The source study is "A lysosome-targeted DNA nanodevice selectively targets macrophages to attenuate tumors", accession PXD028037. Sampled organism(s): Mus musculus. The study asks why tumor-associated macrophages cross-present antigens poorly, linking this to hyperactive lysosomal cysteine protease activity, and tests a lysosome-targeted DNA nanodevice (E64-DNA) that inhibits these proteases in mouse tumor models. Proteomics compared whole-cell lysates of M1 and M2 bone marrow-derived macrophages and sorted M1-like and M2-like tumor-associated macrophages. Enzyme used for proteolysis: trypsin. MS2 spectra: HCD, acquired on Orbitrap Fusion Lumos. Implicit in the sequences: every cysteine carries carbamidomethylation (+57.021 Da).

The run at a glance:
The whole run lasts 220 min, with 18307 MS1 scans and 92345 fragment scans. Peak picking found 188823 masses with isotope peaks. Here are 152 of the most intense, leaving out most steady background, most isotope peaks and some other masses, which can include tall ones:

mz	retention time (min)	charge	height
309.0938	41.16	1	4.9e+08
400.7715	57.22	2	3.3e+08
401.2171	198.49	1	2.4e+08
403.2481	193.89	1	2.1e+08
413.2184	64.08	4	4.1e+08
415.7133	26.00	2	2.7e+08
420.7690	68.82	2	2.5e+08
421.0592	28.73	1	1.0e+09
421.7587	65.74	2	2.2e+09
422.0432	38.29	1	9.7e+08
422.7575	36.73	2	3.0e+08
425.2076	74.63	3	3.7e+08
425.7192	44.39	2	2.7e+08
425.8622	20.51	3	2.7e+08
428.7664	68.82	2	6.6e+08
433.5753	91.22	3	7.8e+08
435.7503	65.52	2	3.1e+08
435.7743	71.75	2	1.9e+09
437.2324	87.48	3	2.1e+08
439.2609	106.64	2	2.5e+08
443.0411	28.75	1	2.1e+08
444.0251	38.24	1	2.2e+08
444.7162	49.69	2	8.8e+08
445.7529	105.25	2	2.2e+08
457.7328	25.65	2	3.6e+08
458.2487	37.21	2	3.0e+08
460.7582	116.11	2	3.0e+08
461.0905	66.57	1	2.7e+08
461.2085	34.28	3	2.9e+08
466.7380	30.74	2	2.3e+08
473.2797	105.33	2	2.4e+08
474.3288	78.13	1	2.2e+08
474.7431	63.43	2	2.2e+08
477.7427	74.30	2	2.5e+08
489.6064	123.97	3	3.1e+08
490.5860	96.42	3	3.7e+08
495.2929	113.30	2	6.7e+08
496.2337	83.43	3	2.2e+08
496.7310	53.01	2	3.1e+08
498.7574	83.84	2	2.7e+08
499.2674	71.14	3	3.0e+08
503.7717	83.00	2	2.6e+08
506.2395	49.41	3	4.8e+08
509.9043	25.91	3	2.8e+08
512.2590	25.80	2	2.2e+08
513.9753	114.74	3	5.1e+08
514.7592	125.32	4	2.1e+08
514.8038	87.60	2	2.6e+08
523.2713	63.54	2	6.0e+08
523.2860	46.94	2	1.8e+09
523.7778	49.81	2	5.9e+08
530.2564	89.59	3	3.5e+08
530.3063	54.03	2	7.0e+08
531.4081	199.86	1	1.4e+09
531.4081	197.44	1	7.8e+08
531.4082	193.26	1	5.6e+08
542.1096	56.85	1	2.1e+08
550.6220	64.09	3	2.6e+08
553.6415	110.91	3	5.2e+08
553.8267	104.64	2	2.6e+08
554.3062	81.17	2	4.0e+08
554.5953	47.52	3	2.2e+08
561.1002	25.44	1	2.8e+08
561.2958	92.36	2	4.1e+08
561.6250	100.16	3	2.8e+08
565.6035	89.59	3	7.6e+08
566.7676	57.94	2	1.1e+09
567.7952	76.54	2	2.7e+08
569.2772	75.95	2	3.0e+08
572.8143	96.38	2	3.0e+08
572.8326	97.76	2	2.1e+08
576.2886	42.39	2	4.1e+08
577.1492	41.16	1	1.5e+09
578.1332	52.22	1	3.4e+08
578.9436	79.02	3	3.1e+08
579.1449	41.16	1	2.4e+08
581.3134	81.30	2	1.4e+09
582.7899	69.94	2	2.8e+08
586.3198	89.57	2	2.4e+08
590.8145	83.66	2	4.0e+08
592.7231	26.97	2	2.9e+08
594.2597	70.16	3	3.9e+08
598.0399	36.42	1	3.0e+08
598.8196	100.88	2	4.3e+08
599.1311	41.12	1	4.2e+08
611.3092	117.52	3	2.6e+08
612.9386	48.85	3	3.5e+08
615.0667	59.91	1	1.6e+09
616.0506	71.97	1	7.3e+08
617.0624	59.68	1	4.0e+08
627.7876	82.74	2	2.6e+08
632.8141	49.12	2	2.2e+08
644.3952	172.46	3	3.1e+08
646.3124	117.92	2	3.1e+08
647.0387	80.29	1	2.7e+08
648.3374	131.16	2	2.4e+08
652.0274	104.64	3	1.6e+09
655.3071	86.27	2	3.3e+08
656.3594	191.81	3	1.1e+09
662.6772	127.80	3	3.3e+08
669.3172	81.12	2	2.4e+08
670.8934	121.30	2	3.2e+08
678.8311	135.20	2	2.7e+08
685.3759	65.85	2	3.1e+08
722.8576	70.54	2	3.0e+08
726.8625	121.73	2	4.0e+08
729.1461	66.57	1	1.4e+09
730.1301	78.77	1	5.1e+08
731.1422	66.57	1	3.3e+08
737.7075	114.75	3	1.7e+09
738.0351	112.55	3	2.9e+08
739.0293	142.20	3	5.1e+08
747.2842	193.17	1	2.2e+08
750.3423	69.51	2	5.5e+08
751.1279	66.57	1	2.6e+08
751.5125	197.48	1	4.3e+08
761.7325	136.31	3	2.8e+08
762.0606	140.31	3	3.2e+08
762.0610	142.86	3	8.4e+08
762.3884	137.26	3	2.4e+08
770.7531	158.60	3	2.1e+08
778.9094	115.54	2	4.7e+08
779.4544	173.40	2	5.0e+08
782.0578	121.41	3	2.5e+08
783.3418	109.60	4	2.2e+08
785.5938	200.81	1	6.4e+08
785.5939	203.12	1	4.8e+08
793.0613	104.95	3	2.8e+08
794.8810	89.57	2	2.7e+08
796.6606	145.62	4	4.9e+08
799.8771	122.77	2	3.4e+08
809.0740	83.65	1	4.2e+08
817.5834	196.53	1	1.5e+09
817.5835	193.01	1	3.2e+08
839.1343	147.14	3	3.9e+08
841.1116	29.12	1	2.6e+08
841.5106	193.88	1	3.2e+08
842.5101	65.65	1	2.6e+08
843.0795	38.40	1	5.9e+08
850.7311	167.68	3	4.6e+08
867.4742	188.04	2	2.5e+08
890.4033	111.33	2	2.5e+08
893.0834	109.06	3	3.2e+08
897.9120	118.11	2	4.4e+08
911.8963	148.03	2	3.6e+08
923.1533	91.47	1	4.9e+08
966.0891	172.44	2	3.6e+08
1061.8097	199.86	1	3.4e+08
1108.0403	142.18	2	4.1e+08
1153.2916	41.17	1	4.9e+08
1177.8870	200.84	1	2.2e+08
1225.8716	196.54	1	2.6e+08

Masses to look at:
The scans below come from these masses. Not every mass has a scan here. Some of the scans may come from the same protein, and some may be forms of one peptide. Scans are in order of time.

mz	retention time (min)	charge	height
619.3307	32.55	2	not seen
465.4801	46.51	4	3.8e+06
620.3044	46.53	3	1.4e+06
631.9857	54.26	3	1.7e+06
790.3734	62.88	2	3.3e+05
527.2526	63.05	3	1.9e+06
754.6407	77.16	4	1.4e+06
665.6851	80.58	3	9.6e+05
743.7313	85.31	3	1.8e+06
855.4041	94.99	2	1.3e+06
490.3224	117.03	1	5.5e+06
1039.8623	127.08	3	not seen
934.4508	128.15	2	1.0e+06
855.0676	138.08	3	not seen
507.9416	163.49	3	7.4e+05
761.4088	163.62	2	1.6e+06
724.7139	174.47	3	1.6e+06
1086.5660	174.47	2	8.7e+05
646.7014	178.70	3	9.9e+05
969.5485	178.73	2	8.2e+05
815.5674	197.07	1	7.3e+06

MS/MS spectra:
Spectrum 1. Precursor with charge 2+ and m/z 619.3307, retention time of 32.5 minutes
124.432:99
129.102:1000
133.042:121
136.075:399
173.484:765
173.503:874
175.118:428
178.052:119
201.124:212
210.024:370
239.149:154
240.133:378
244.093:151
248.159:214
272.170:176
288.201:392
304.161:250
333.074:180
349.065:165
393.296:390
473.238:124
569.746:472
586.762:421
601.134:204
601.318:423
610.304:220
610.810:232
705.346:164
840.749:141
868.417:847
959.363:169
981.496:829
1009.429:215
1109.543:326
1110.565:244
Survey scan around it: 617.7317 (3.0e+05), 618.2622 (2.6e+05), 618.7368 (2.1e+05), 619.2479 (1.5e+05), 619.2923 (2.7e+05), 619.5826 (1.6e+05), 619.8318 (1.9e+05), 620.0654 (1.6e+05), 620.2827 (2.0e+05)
Peak annotations:
136.075 → immonium Y
175.118 → y1
239.149 → b2-18
240.133 → b2-17
473.238 → b8-17^2
610.810 → prec-17^2
705.346 → y6
868.417 → y7
981.496 → y8
1109.543 → y9
Rank 1: KQIYSVDQTR
Chance of being right: 99%
Next best: none close
From: 1-phosphatidylinositol 4,5-bisphosphate phosphodiesterase gamma-2 (Plcg2, Q8CIH5)

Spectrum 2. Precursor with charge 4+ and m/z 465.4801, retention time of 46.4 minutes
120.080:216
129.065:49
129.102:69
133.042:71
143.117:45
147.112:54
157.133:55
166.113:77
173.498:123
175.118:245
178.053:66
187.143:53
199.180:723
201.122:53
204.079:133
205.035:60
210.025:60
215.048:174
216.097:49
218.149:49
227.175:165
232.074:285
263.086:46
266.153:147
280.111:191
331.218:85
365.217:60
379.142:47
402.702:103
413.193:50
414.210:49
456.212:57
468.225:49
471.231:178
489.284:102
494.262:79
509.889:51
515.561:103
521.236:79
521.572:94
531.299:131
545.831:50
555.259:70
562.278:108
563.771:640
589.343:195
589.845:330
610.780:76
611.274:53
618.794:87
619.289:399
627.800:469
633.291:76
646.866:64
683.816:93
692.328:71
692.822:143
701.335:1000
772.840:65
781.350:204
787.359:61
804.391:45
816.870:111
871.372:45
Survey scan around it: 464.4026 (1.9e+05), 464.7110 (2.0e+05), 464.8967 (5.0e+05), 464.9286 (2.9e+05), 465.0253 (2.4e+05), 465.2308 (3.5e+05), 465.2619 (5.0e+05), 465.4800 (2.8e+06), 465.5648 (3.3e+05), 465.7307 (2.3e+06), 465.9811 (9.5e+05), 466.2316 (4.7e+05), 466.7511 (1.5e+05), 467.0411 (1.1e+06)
Peak annotations:
120.080 → immonium F
133.042 → immonium C(cam)
166.113 → y2^2
175.118 → y1
199.180 → a2
204.079 → int(AC-28)
227.175 → b2
232.074 → int(AC)
266.153 → y4^2
331.218 → y2
379.142 → int(ACF)
402.702 → y7^2
471.231 → y8^2
521.236 → y13^3
521.572 → y13^3 isotope
531.299 → y4
555.259 → y10-17^2
563.771 → y10^2
618.794 → y11-18^2
619.289 → y11-17^2
627.800 → y11^2
692.328 → y12-18^2
692.822 → y12-17^2
701.335 → y12^2
772.840 → y13-17^2
781.350 → y13^2
787.359 → y7-17
804.391 → y7
816.870 → y14^2
Rank 1: LIACFQGQHGTDAERR
Chance of being right: 99%
Next best: none close
From: Rho GTPase-activating protein 17 (Arhgap17, Q3UIA2)

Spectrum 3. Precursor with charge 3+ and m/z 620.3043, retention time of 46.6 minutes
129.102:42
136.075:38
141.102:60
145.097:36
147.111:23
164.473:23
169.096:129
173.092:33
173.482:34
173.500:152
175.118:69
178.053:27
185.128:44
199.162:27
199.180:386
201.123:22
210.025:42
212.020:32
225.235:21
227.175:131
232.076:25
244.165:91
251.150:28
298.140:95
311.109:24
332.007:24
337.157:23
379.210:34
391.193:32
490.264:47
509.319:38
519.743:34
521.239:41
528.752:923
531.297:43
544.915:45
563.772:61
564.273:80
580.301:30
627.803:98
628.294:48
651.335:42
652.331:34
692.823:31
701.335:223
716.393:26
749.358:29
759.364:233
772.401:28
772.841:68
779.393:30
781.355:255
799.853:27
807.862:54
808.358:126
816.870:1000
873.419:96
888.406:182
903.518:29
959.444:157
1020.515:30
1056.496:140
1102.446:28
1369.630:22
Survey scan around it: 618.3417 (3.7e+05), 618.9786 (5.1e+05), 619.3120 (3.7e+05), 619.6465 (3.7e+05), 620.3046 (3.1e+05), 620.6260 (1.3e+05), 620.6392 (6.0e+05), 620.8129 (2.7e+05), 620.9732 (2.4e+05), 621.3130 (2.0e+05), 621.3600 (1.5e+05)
The same neutral mass as scan 2, at another charge and at about the same time. Shared peaks include scan 2's y1, y4, y10^2, y11^2, y12^2, y13^2, y13^3 and y14^2.
Peak annotations:
175.118 → y1
185.128 → int(IA)
199.180 → a2
227.175 → b2
232.076 → int(AC)
519.743 → b9-17^2
521.239 → y13^3
531.297 → y4
544.915 → y14^3
563.772 → y10^2
564.273 → y10^2 isotope
627.803 → y11^2
692.823 → y12-17^2
701.335 → y12^2
772.841 → y13-17^2
781.355 → y13^2
807.862 → y14-18^2
808.358 → y14-17^2
816.870 → y14^2
873.419 → y15^2
Rank 1: LIACFQGQHGTDAERR
Chance of being right: 99%
Next best: none close
From: Rho GTPase-activating protein 17 (Arhgap17, Q3UIA2)

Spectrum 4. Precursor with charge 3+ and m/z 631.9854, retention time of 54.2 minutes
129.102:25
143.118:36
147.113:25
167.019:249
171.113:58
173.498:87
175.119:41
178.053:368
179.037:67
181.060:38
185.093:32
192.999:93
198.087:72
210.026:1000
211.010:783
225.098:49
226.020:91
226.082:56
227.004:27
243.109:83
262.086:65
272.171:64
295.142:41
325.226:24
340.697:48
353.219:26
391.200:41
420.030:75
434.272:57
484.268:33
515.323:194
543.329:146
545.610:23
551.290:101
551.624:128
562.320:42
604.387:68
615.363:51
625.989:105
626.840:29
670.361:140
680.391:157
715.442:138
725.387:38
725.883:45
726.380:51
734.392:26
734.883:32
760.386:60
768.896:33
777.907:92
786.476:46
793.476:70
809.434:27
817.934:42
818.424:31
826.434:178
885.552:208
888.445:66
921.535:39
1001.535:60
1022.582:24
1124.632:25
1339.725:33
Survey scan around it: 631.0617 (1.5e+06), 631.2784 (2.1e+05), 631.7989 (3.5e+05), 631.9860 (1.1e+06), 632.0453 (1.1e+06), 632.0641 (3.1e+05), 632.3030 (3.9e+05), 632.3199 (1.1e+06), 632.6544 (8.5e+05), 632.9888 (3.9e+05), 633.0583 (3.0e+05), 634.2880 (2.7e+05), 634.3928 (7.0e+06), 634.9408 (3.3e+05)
Peak annotations:
175.119 → y1
225.098 → b2-18
226.082 → b2-17
243.109 → b2
272.171 → y2
340.697 → y6^2
543.329 → y5
551.290 → y15^3
551.624 → y15^3 isotope
562.320 → y10^2
625.989 → prec-18^3
626.840 → y11^2
670.361 → y12^2
680.391 → y6
725.387 → y13-18^2
725.883 → y13-17^2
726.380 → y13-17^2 isotope
734.392 → y13^2
768.896 → y14-18^2
777.907 → y14^2
793.476 → y7
826.434 → y15^2
921.535 → y8
1022.582 → y9
1339.725 → y12
Rank 1: QNPSQSETTQLHGTLPR
Chance of being right: 80%
Next best: QNPSQSETTQLHGTIPR (15%)
From: Rho GTPase-activating protein 17 (Arhgap17, Q3UIA2)

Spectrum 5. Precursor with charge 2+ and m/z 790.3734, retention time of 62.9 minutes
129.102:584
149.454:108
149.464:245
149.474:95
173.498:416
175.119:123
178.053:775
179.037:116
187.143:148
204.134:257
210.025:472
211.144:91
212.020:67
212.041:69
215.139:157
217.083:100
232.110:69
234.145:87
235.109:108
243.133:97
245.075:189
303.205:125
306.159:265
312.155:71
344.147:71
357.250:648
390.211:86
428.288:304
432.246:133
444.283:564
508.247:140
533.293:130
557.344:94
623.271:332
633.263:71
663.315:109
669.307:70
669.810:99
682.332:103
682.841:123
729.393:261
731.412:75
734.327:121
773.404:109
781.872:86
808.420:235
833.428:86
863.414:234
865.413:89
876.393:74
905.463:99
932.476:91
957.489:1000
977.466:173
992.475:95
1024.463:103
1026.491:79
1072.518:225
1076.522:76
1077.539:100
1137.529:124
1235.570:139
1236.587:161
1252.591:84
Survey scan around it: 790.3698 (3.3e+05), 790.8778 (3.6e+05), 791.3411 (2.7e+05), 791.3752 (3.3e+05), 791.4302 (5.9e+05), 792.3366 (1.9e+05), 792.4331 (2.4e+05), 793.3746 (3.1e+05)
Peak annotations:
175.119 → y1
217.083 → b2
390.211 → y3
508.247 → b4
623.271 → b5
682.332 → y11^2
729.393 → y6
781.872 → prec-17^2
957.489 → y8
1072.518 → y9
1235.570 → y10
Rank 1: SEKYDPMPLESQR
Chance of being right: 99%
Next best: none close
From: 1-phosphatidylinositol 4,5-bisphosphate phosphodiesterase gamma-2 (Plcg2, Q8CIH5)

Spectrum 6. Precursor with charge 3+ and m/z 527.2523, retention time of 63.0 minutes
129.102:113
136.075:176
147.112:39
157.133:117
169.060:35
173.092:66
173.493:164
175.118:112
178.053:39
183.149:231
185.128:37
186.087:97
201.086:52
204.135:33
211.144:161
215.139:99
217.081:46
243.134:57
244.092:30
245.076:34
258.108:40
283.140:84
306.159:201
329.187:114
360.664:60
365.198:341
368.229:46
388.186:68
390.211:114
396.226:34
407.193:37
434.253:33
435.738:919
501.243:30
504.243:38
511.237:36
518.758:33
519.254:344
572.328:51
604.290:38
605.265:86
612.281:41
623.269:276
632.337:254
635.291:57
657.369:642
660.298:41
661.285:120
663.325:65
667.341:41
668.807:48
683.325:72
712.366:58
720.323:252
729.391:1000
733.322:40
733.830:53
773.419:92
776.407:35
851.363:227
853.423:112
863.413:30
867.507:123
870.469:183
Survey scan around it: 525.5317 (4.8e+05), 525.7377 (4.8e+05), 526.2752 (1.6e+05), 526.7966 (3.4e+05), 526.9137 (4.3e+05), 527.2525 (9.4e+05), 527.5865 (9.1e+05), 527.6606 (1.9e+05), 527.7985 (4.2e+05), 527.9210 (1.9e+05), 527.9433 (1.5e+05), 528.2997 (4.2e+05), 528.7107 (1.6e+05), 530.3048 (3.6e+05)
The same neutral mass as scan 5, in a different charge state and at about the same time. Recurring here: scan 5's b2, b5, y1, y3 and y6.
Peak annotations:
136.075 → immonium Y
173.092 → b3^2
175.118 → y1
183.149 → int(PL-28)
211.144 → int(PL)
215.139 → int(LE-28)
217.081 → b2
243.134 → int(LE)
360.664 → b6^2
365.198 → y6^2
390.211 → y3
407.193 → int(KYD)
501.243 → y4-18
504.243 → int(KYDP)
519.254 → y4
605.265 → b5-18
623.269 → b5
632.337 → y5
712.366 → y6-17
720.323 → b6
729.391 → y6
851.363 → b7
Rank 1: SEKYDPMPLESQR
Chance of being right: 99%
Next best: none close
From: 1-phosphatidylinositol 4,5-bisphosphate phosphodiesterase gamma-2 (Plcg2, Q8CIH5)

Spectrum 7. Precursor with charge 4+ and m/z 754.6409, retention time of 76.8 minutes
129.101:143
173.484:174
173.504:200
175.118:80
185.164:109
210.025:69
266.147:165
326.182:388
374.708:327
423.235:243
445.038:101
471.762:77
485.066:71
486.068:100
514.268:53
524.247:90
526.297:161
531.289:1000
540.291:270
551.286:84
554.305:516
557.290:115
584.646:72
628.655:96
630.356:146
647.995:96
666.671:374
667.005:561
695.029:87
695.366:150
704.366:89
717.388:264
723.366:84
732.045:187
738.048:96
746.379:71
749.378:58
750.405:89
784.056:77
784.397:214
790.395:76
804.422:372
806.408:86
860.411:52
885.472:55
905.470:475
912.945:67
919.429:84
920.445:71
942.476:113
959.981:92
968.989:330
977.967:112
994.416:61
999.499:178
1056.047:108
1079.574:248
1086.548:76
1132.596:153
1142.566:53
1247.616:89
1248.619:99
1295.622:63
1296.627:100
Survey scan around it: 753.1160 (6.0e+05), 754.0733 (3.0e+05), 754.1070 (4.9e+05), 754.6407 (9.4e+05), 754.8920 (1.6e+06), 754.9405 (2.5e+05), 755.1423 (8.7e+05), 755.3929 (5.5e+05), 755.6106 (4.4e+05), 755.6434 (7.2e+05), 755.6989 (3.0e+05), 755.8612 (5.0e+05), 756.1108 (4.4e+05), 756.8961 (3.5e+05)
Peak annotations:
175.118 → y1
266.147 → y5^2
326.182 → b6^2
374.708 → b7^2
423.235 → b8^2
471.762 → b9^2
531.289 → y5
540.291 → b10^2
554.305 → b5
557.290 → b16^3
628.655 → b18^3
630.356 → y6
666.671 → b20^3
667.005 → b20^3 isotope
704.366 → b21^3
717.388 → y7
738.048 → b22^3
784.397 → y16-17^2
804.422 → y8
905.470 → y9
942.476 → b18^2
959.981 → y20-18^2
968.989 → y20^2
999.499 → b20^2
1056.047 → b21^2
1079.574 → b10
1132.596 → y12
1247.616 → y13
1248.619 → y13 isotope
Rank 1: NRPSVPPPPHPPGTHTVDGGLTSSVPTASR
Chance of being right: 99%
Next best: none close
From: Rho GTPase-activating protein 17 (Arhgap17, Q3UIA2)

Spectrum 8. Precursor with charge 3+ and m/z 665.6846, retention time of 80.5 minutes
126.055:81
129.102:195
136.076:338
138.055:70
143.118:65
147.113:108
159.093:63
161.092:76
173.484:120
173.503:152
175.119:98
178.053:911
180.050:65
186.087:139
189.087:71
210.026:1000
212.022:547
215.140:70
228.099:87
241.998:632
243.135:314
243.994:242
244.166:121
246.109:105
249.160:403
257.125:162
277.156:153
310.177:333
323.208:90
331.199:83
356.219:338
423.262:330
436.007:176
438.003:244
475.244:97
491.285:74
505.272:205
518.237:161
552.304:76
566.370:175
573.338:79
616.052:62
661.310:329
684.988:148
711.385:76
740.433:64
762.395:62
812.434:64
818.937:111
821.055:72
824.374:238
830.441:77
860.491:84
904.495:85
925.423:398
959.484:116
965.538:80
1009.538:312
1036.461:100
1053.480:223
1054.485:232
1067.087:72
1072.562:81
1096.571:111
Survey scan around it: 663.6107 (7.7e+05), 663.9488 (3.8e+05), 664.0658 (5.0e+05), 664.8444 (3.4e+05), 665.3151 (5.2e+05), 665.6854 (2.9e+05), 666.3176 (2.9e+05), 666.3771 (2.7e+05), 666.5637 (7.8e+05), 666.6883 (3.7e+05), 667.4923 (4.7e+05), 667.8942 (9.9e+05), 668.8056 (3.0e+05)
Peak annotations:
129.102 → y1-18
147.113 → y1
161.092 → a2
189.087 → b2
228.099 → b3-18
244.166 → y2
246.109 → b3
505.272 → y10^2
566.370 → y5
740.433 → y7
762.395 → y15^2
818.937 → y16^2
1009.538 → y10
1096.571 → y11
Rank 1: STGILEQGLSPGDSSPPKPK
Chance of being right: 90%
Next best: none close
From: Rho GTPase-activating protein 17 (Arhgap17, Q3UIA2)

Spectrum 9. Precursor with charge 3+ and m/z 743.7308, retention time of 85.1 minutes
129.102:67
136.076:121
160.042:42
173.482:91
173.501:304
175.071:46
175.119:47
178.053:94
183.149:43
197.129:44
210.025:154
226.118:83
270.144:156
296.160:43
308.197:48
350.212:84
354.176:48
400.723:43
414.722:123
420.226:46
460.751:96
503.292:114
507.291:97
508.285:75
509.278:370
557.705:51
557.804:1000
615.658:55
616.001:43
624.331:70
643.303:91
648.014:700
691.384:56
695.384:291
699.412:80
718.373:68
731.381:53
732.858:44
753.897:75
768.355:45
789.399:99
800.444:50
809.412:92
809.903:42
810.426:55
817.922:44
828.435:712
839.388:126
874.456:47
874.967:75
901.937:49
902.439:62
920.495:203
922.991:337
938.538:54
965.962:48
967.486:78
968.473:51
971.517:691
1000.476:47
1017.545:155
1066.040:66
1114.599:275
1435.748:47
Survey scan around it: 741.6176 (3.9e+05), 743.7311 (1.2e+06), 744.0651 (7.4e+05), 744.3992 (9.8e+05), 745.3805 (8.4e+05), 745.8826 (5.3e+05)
Peak annotations:
175.071 → b2
175.119 → y1
226.118 → int(PQ)
270.144 → b3-18
296.160 → int(PPT)
308.197 → int(LPP)
420.226 → int(PPPQ)
460.751 → y8^2
507.291 → int(PPIQA)
509.278 → y9^2
557.804 → y10^2
648.014 → y18^3
695.384 → y6
718.373 → y13^2
753.897 → y14^2
809.412 → y15-17^2
817.922 → y15^2
874.456 → y16^2
920.495 → y8
922.991 → y17^2
971.517 → y18^2
1017.545 → y9
1114.599 → y10
1435.748 → y13
Rank 1: SSLPPIQAPSHPPPQPPTQPR
Chance of being right: 99%
Next best: none close
From: Rho GTPase-activating protein 17 (Arhgap17, Q3UIA2)

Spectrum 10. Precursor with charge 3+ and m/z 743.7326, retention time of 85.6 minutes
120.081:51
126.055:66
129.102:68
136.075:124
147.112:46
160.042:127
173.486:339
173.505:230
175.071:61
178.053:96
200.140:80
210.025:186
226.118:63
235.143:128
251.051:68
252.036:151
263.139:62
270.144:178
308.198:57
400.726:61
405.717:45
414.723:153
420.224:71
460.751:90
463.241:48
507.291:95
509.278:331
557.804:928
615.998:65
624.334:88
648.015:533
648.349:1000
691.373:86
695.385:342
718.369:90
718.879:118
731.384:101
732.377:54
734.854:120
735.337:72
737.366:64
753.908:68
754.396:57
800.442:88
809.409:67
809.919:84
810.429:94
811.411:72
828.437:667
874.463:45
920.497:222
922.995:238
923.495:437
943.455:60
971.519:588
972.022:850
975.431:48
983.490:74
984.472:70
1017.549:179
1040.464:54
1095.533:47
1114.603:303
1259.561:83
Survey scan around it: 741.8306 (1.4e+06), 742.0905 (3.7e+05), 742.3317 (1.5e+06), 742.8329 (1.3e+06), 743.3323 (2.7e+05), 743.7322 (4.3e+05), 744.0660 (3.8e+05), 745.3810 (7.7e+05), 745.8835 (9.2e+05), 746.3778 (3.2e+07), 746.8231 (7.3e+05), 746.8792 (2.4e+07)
Same precursor as scan 9. Shared peaks include scan 9's y9^2, y10, y10^2, y13^2, y16^2, y17^2, y18^2 and y18^3.
Peak annotations:
175.071 → b2
270.144 → b3-18
308.198 → int(LPP)
420.224 → int(PPPQ)
460.751 → y8^2
507.291 → int(PPIQA)
509.278 → y9^2
557.804 → y10^2
648.015 → y18^3
648.349 → y18^3 isotope
695.385 → y6
718.369 → y13^2
809.409 → y15-17^2
874.463 → y16^2
920.497 → y8
922.995 → y17^2
923.495 → y17^2 isotope
971.519 → y18^2
972.022 → y18^2 isotope
1017.549 → y9
1114.603 → y10
Rank 1: SSLPPIQAPSHPPPQPPTQPR
Chance of being right: 99%
Next best: none close
From: Rho GTPase-activating protein 17 (Arhgap17, Q3UIA2)

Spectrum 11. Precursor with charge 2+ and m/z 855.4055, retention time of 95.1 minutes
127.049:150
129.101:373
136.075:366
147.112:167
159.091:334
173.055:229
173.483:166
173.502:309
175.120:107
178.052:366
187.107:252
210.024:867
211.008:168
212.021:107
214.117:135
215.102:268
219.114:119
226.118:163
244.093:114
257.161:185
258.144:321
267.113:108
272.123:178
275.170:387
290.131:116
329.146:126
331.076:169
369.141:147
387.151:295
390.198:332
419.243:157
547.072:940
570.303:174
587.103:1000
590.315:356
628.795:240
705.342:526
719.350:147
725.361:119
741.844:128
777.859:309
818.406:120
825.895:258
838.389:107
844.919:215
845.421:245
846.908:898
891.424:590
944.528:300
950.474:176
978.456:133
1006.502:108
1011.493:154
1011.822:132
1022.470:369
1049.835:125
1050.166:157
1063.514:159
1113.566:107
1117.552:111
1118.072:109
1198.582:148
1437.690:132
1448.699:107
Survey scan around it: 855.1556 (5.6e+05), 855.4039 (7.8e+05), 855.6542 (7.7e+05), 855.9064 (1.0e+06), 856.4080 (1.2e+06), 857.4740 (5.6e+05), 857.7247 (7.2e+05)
Peak annotations:
129.101 → y1-18
136.075 → immonium Y
147.112 → y1
159.091 → immonium W
226.118 → b2
257.161 → y2-18
258.144 → y2-17
275.170 → y2
390.198 → y3
590.315 → y5
705.342 → y6
891.424 → y7
1022.470 → y8
Rank 1: PQGELYMWDSIDQK
Chance of being right: 90%
Next best: none close
From: 1-phosphatidylinositol 4,5-bisphosphate phosphodiesterase gamma-2 (Plcg2, Q8CIH5)

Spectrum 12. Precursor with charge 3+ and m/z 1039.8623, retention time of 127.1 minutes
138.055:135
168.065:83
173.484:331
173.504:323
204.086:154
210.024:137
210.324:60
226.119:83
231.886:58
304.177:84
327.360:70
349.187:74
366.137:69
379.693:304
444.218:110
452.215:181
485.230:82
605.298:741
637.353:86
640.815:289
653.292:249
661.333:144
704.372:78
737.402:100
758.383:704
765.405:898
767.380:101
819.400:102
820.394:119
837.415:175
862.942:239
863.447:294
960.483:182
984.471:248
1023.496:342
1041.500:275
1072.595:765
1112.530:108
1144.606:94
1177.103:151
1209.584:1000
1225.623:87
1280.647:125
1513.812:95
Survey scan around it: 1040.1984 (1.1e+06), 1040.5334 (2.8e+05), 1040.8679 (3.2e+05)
Peak annotations:
226.119 → int(QP)
304.177 → b3-18
349.187 → y3
379.693 → y7^2
444.218 → y8^2
452.215 → int(PAGPE)
605.298 → y12^2
637.353 → b6
640.815 → y13^2
661.333 → y6
758.383 → y7
765.405 → b7
862.942 → b17^2
863.447 → b17^2 isotope
984.471 → y9
1023.496 → y21^2
1041.500 → y10
1072.595 → b10
1112.530 → y11
1177.103 → y24^2
1209.584 → y12
1280.647 → y13
Rank 1: HIAPAFQPPLPPTDGNALAPAGPEPPSQSSR
Chance of being right: 90%
Next best: none close
From: Rho GTPase-activating protein 17 (Arhgap17, Q3UIA2)

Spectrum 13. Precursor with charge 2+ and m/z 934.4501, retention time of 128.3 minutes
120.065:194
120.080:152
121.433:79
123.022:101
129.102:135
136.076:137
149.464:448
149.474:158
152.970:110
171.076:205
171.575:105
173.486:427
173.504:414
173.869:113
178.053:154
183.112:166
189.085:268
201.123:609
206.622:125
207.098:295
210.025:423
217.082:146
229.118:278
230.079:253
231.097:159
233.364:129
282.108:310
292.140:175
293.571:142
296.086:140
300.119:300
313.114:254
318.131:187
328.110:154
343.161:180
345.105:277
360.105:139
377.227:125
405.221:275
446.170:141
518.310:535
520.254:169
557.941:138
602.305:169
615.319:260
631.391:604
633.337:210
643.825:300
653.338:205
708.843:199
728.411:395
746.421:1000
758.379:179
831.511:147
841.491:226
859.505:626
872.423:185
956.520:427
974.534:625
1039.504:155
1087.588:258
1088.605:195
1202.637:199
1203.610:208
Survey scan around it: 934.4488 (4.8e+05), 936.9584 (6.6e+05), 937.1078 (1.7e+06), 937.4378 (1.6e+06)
Peak annotations:
120.065 → y1
189.085 → y2-18
201.123 → a2
207.098 → y2
229.118 → b2
292.140 → int(PGH)
318.131 → y3-18
343.161 → int(IDN)
345.105 → int(DND)
518.310 → int(PGHIL)
520.254 → b5
631.391 → int(PGHILL)
633.337 → b6
728.411 → b7-18
746.421 → b7
831.511 → a8
841.491 → b8-18
859.505 → b8
956.520 → b9-18
974.534 → b9
1202.637 → b11
Rank 1: EVPGHILLDIDNDTEST
Chance of being right: 99%
Next best: none close
From: Rho GTPase-activating protein 17 (Arhgap17, Q3UIA2)

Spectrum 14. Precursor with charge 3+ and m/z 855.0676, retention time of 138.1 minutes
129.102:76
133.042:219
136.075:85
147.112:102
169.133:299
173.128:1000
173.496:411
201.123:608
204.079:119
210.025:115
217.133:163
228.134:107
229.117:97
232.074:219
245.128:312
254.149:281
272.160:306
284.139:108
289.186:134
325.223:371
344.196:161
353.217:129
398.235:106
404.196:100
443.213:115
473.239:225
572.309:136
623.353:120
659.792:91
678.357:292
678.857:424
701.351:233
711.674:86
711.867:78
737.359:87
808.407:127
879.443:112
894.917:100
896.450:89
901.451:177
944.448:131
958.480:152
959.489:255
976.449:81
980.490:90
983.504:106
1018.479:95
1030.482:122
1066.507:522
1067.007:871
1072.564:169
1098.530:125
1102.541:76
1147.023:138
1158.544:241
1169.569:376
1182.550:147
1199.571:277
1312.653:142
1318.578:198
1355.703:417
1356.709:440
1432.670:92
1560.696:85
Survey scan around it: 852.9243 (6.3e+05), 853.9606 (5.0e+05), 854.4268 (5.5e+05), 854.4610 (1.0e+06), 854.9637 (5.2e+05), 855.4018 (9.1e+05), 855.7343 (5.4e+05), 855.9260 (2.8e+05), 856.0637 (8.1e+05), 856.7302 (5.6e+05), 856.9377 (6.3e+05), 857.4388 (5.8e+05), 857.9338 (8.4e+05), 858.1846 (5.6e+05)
Peak annotations:
129.102 → y1-18
133.042 → immonium C(cam)
136.075 → immonium Y
147.112 → y1
173.128 → a2
201.123 → b2
254.149 → b3-18
272.160 → b3
344.196 → int(PFV)
473.239 → int(PFVE)
572.309 → int(PFVEV)
623.353 → y5
659.792 → y11^2
701.351 → int(PFVEVE)
894.917 → y15^2
901.451 → y7
944.448 → y16^2
1030.482 → y8
1066.507 → y18^2
1067.007 → y18^2 isotope
1158.544 → y10
1318.578 → y11
1560.696 → y13
Rank 1: SIACPFVEVEICGAEYDSNKFK
Chance of being right: 99%
Next best: none close
From: 1-phosphatidylinositol 4,5-bisphosphate phosphodiesterase gamma-2 (Plcg2, Q8CIH5)

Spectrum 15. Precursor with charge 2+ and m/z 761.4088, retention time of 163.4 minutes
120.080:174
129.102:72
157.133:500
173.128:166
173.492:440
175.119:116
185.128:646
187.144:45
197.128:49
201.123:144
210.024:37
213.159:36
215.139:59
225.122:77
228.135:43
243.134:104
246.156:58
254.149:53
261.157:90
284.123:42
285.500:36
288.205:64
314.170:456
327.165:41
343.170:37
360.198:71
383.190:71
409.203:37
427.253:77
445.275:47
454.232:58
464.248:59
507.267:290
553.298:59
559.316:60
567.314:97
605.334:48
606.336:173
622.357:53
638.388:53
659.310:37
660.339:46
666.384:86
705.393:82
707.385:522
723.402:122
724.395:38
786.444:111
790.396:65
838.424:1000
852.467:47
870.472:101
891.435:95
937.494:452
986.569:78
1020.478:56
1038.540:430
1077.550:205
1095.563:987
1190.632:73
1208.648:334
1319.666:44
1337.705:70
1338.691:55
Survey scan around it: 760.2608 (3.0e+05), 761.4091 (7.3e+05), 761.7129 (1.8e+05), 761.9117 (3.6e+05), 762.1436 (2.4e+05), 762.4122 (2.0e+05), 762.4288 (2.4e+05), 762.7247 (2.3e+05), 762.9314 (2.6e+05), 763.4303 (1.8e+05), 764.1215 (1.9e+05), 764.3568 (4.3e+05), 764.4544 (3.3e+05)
Peak annotations:
120.080 → immonium F
157.133 → a2
173.128 → int(TV-28)
175.119 → y1
185.128 → b2
201.123 → int(TV)
215.139 → int(LE-28)
225.122 → int(LE-18)
243.134 → int(LE)
246.156 → y2
314.170 → b3
343.170 → y3-17
360.198 → y3
427.253 → b4
507.267 → y4
567.314 → b6-18
606.336 → y5
660.339 → y12-18^2
666.384 → b7-18
707.385 → y6
838.424 → y7
937.494 → y8
1038.540 → y9
1077.550 → y10-18
1095.563 → y10
1190.632 → y11-18
1208.648 → y11
1319.666 → y12-18
1337.705 → y12
Rank 1: ALELGTVMTVFNAR
Chance of being right: 99%
Next best: none close
From: 1-phosphatidylinositol 4,5-bisphosphate phosphodiesterase gamma-2 (Plcg2, Q8CIH5)

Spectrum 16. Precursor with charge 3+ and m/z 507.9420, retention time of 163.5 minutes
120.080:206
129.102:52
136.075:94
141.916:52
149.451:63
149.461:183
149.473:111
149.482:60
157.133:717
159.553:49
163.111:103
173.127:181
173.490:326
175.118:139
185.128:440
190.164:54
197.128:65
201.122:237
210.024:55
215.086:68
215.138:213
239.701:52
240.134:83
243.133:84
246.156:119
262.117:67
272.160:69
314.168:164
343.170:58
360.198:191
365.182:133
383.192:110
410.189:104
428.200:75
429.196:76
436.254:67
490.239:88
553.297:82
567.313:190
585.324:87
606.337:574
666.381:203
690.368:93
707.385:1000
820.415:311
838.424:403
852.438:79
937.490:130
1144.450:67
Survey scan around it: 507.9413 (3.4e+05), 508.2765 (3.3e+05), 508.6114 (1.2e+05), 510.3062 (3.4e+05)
Same neutral mass as scan 15, in a different charge state and at about the same time. Shared peaks include scan 15's b3, y1, y2, y3, y5, y6, y7 and y8.
Peak annotations:
120.080 → immonium F
157.133 → a2
173.127 → int(TV-28)
175.118 → y1
185.128 → b2
201.122 → int(TV)
215.138 → int(LE-28)
243.133 → int(LE)
246.156 → y2
262.117 → int(FN)
272.160 → int(LGT)
314.168 → b3
343.170 → y3-17
360.198 → y3
490.239 → y4-17
567.313 → b6-18
585.324 → b6
606.337 → y5
666.381 → b7-18
707.385 → y6
820.415 → y7-18
838.424 → y7
937.490 → y8
Rank 1: ALELGTVMTVFNAR
Chance of being right: 99%
Next best: none close
From: 1-phosphatidylinositol 4,5-bisphosphate phosphodiesterase gamma-2 (Plcg2, Q8CIH5)

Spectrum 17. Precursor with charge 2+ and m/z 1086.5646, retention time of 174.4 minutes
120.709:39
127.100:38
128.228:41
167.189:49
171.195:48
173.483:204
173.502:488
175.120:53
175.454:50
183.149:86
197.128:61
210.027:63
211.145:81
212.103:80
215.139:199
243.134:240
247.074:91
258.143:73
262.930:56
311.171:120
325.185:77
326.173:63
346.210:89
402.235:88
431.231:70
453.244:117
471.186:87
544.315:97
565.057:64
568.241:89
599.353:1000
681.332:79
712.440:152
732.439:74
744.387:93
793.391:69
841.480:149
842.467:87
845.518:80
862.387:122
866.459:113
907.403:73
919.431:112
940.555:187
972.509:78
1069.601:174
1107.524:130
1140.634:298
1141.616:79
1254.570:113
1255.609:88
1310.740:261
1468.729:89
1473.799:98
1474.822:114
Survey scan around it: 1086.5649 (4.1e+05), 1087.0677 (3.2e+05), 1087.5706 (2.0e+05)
Peak annotations:
183.149 → int(PL-28)
211.145 → int(PL)
212.103 → int(PN)
215.139 → a2
243.134 → b2
247.074 → int(MD)
258.143 → y2-17
326.173 → int(DPL)
431.231 → int(PLYG)
453.244 → int(PNIQ)
471.186 → b4-18
544.315 → int(PLYGI)
568.241 → b5-18
599.353 → y5
681.332 → b6-18
712.440 → y6
841.480 → y7
842.467 → y15^2
919.431 → b8
940.555 → y8
1069.601 → y9
1140.634 → y10
1310.740 → y12
1473.799 → y13
Rank 1: EIMDPLYGIAEVEIPNIQK
Chance of being right: 99%
Next best: none close
From: Rho GTPase-activating protein 17 (Arhgap17, Q3UIA2)

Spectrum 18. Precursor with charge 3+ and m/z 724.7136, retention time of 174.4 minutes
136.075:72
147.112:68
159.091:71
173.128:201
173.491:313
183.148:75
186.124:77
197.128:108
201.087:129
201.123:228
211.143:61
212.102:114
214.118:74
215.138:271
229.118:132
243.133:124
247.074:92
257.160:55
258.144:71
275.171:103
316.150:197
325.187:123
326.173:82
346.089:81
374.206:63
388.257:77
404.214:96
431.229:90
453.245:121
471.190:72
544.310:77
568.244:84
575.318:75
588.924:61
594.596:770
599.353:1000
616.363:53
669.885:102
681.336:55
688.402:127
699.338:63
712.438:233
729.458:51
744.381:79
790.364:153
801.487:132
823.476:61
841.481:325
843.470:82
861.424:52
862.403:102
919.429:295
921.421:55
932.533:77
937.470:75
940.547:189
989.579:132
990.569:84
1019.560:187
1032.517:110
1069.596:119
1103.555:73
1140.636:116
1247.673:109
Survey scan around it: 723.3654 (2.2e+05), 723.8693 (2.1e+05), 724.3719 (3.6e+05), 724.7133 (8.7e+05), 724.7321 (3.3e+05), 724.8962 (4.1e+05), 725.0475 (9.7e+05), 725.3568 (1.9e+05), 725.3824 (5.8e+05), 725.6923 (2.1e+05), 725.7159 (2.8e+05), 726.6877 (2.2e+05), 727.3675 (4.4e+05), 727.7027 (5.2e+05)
The same neutral mass as scan 17, in a different charge state and at about the same time. Shared peaks include scan 17's b2, b8, y5, y6, y7, y8, y9 and y10.
Peak annotations:
136.075 → immonium Y
147.112 → y1
183.148 → int(PL-28)
201.087 → int(AE)
201.123 → int(EV-28)
211.143 → int(PL)
212.102 → int(PN)
215.138 → a2
229.118 → int(EV)
243.133 → b2
247.074 → int(MD)
257.160 → y2-18
258.144 → y2-17
275.171 → y2
325.187 → int(IPN)
326.173 → int(DPL)
374.206 → int(PLY)
388.257 → y3
431.229 → int(PLYG)
453.245 → int(PNIQ)
471.190 → b4-18
568.244 → b5-18
599.353 → y5
681.336 → b6-18
699.338 → b6
712.438 → y6
823.476 → y7-18
841.481 → y7
862.403 → b7
919.429 → b8
940.547 → y8
1032.517 → b9
1069.596 → y9
1103.555 → b10
1140.636 → y10
Rank 1: EIMDPLYGIAEVEIPNIQK
Chance of being right: 99%
Next best: none close
From: Rho GTPase-activating protein 17 (Arhgap17, Q3UIA2)

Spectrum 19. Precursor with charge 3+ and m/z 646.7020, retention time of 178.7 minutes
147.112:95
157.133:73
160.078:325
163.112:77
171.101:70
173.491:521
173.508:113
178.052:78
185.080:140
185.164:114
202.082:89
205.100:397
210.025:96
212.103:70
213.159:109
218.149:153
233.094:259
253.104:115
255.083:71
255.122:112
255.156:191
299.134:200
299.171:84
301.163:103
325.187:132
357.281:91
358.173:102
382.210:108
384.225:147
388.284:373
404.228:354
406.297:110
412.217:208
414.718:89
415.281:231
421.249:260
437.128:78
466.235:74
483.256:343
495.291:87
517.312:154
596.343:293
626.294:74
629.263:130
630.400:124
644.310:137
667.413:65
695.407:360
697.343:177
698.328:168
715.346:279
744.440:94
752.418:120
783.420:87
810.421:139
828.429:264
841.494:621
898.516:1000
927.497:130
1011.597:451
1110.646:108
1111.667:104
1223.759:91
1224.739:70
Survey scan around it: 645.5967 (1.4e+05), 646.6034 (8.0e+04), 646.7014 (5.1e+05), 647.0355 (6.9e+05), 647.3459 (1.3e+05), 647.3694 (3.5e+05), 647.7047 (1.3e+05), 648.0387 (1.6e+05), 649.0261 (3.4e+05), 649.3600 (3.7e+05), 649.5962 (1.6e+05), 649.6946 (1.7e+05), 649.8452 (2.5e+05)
Peak annotations:
147.112 → y1
185.164 → int(IV-28)
202.082 → int(SN)
205.100 → a2
212.103 → int(PN)
213.159 → int(IV)
218.149 → y2
233.094 → b2
299.134 → int(PSN)
299.171 → int(NIA)
325.187 → int(PNL)
382.210 → int(LGPN)
404.228 → y3
412.217 → int(PSNI)
421.249 → y7^2
483.256 → int(PSNIA)
517.312 → y4
596.343 → int(PSNIAI)
626.294 → b6-18
630.400 → y5
644.310 → b6
697.343 → b7-18
698.328 → b7-17
715.346 → b7
744.440 → y6
810.421 → b8-18
828.429 → b8
841.494 → y7
898.516 → y8
927.497 → b9
1011.597 → y9
1223.759 → y11
Rank 1: MTPSNIAIVLGPNLLWAK
Chance of being right: 99%
Next best: none close
From: Rho GTPase-activating protein 17 (Arhgap17, Q3UIA2)

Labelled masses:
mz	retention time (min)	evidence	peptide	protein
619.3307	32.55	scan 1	KQIYSVDQTR	Plcg2
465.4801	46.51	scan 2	LIACFQGQHGTDAERR	Arhgap17
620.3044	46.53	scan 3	LIACFQGQHGTDAERR	Arhgap17
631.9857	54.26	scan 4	QNPSQSETTQLHGTLPR (I or L uncertain)	Arhgap17
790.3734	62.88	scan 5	SEKYDPMPLESQR	Plcg2
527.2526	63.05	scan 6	SEKYDPMPLESQR	Plcg2
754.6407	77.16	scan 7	NRPSVPPPPHPPGTHTVDGGLTSSVPTASR	Arhgap17
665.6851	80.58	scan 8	STGILEQGLSPGDSSPPKPK	Arhgap17
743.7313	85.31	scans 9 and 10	SSLPPIQAPSHPPPQPPTQPR	Arhgap17
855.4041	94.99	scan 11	PQGELYMWDSIDQK	Plcg2
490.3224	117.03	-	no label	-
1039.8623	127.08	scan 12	HIAPAFQPPLPPTDGNALAPAGPEPPSQSSR	Arhgap17
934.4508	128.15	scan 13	EVPGHILLDIDNDTEST	Arhgap17
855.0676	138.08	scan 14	SIACPFVEVEICGAEYDSNKFK	Plcg2
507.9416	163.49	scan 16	ALELGTVMTVFNAR	Plcg2
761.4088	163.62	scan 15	ALELGTVMTVFNAR	Plcg2
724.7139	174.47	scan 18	EIMDPLYGIAEVEIPNIQK	Arhgap17
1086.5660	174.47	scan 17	EIMDPLYGIAEVEIPNIQK	Arhgap17
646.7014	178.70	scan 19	MTPSNIAIVLGPNLLWAK	Arhgap17
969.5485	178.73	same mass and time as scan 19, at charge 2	MTPSNIAIVLGPNLLWAK	Arhgap17
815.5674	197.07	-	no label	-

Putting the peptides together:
- Scans 1, 5, 6, 11, 14, 15 and 16: 5 peptides of 1-phosphatidylinositol 4,5-bisphosphate phosphodiesterase gamma-2 (Plcg2, Q8CIH5). These scans cover residues 21-34, 148-157, 477-490, 1045-1057 and 1079-1100 of its 1265 residues.
- Scans 2, 3, 4, 7, 8, 9, 10, 12, 13, 17, 18 and 19: 9 peptides of Rho GTPase-activating protein 17 (Arhgap17, Q3UIA2). These scans cover residues 50-65, 118-136, 394-411, 518-548, 561-580, 699-719, 746-762, 771-800 and 828-844 of its 846 residues.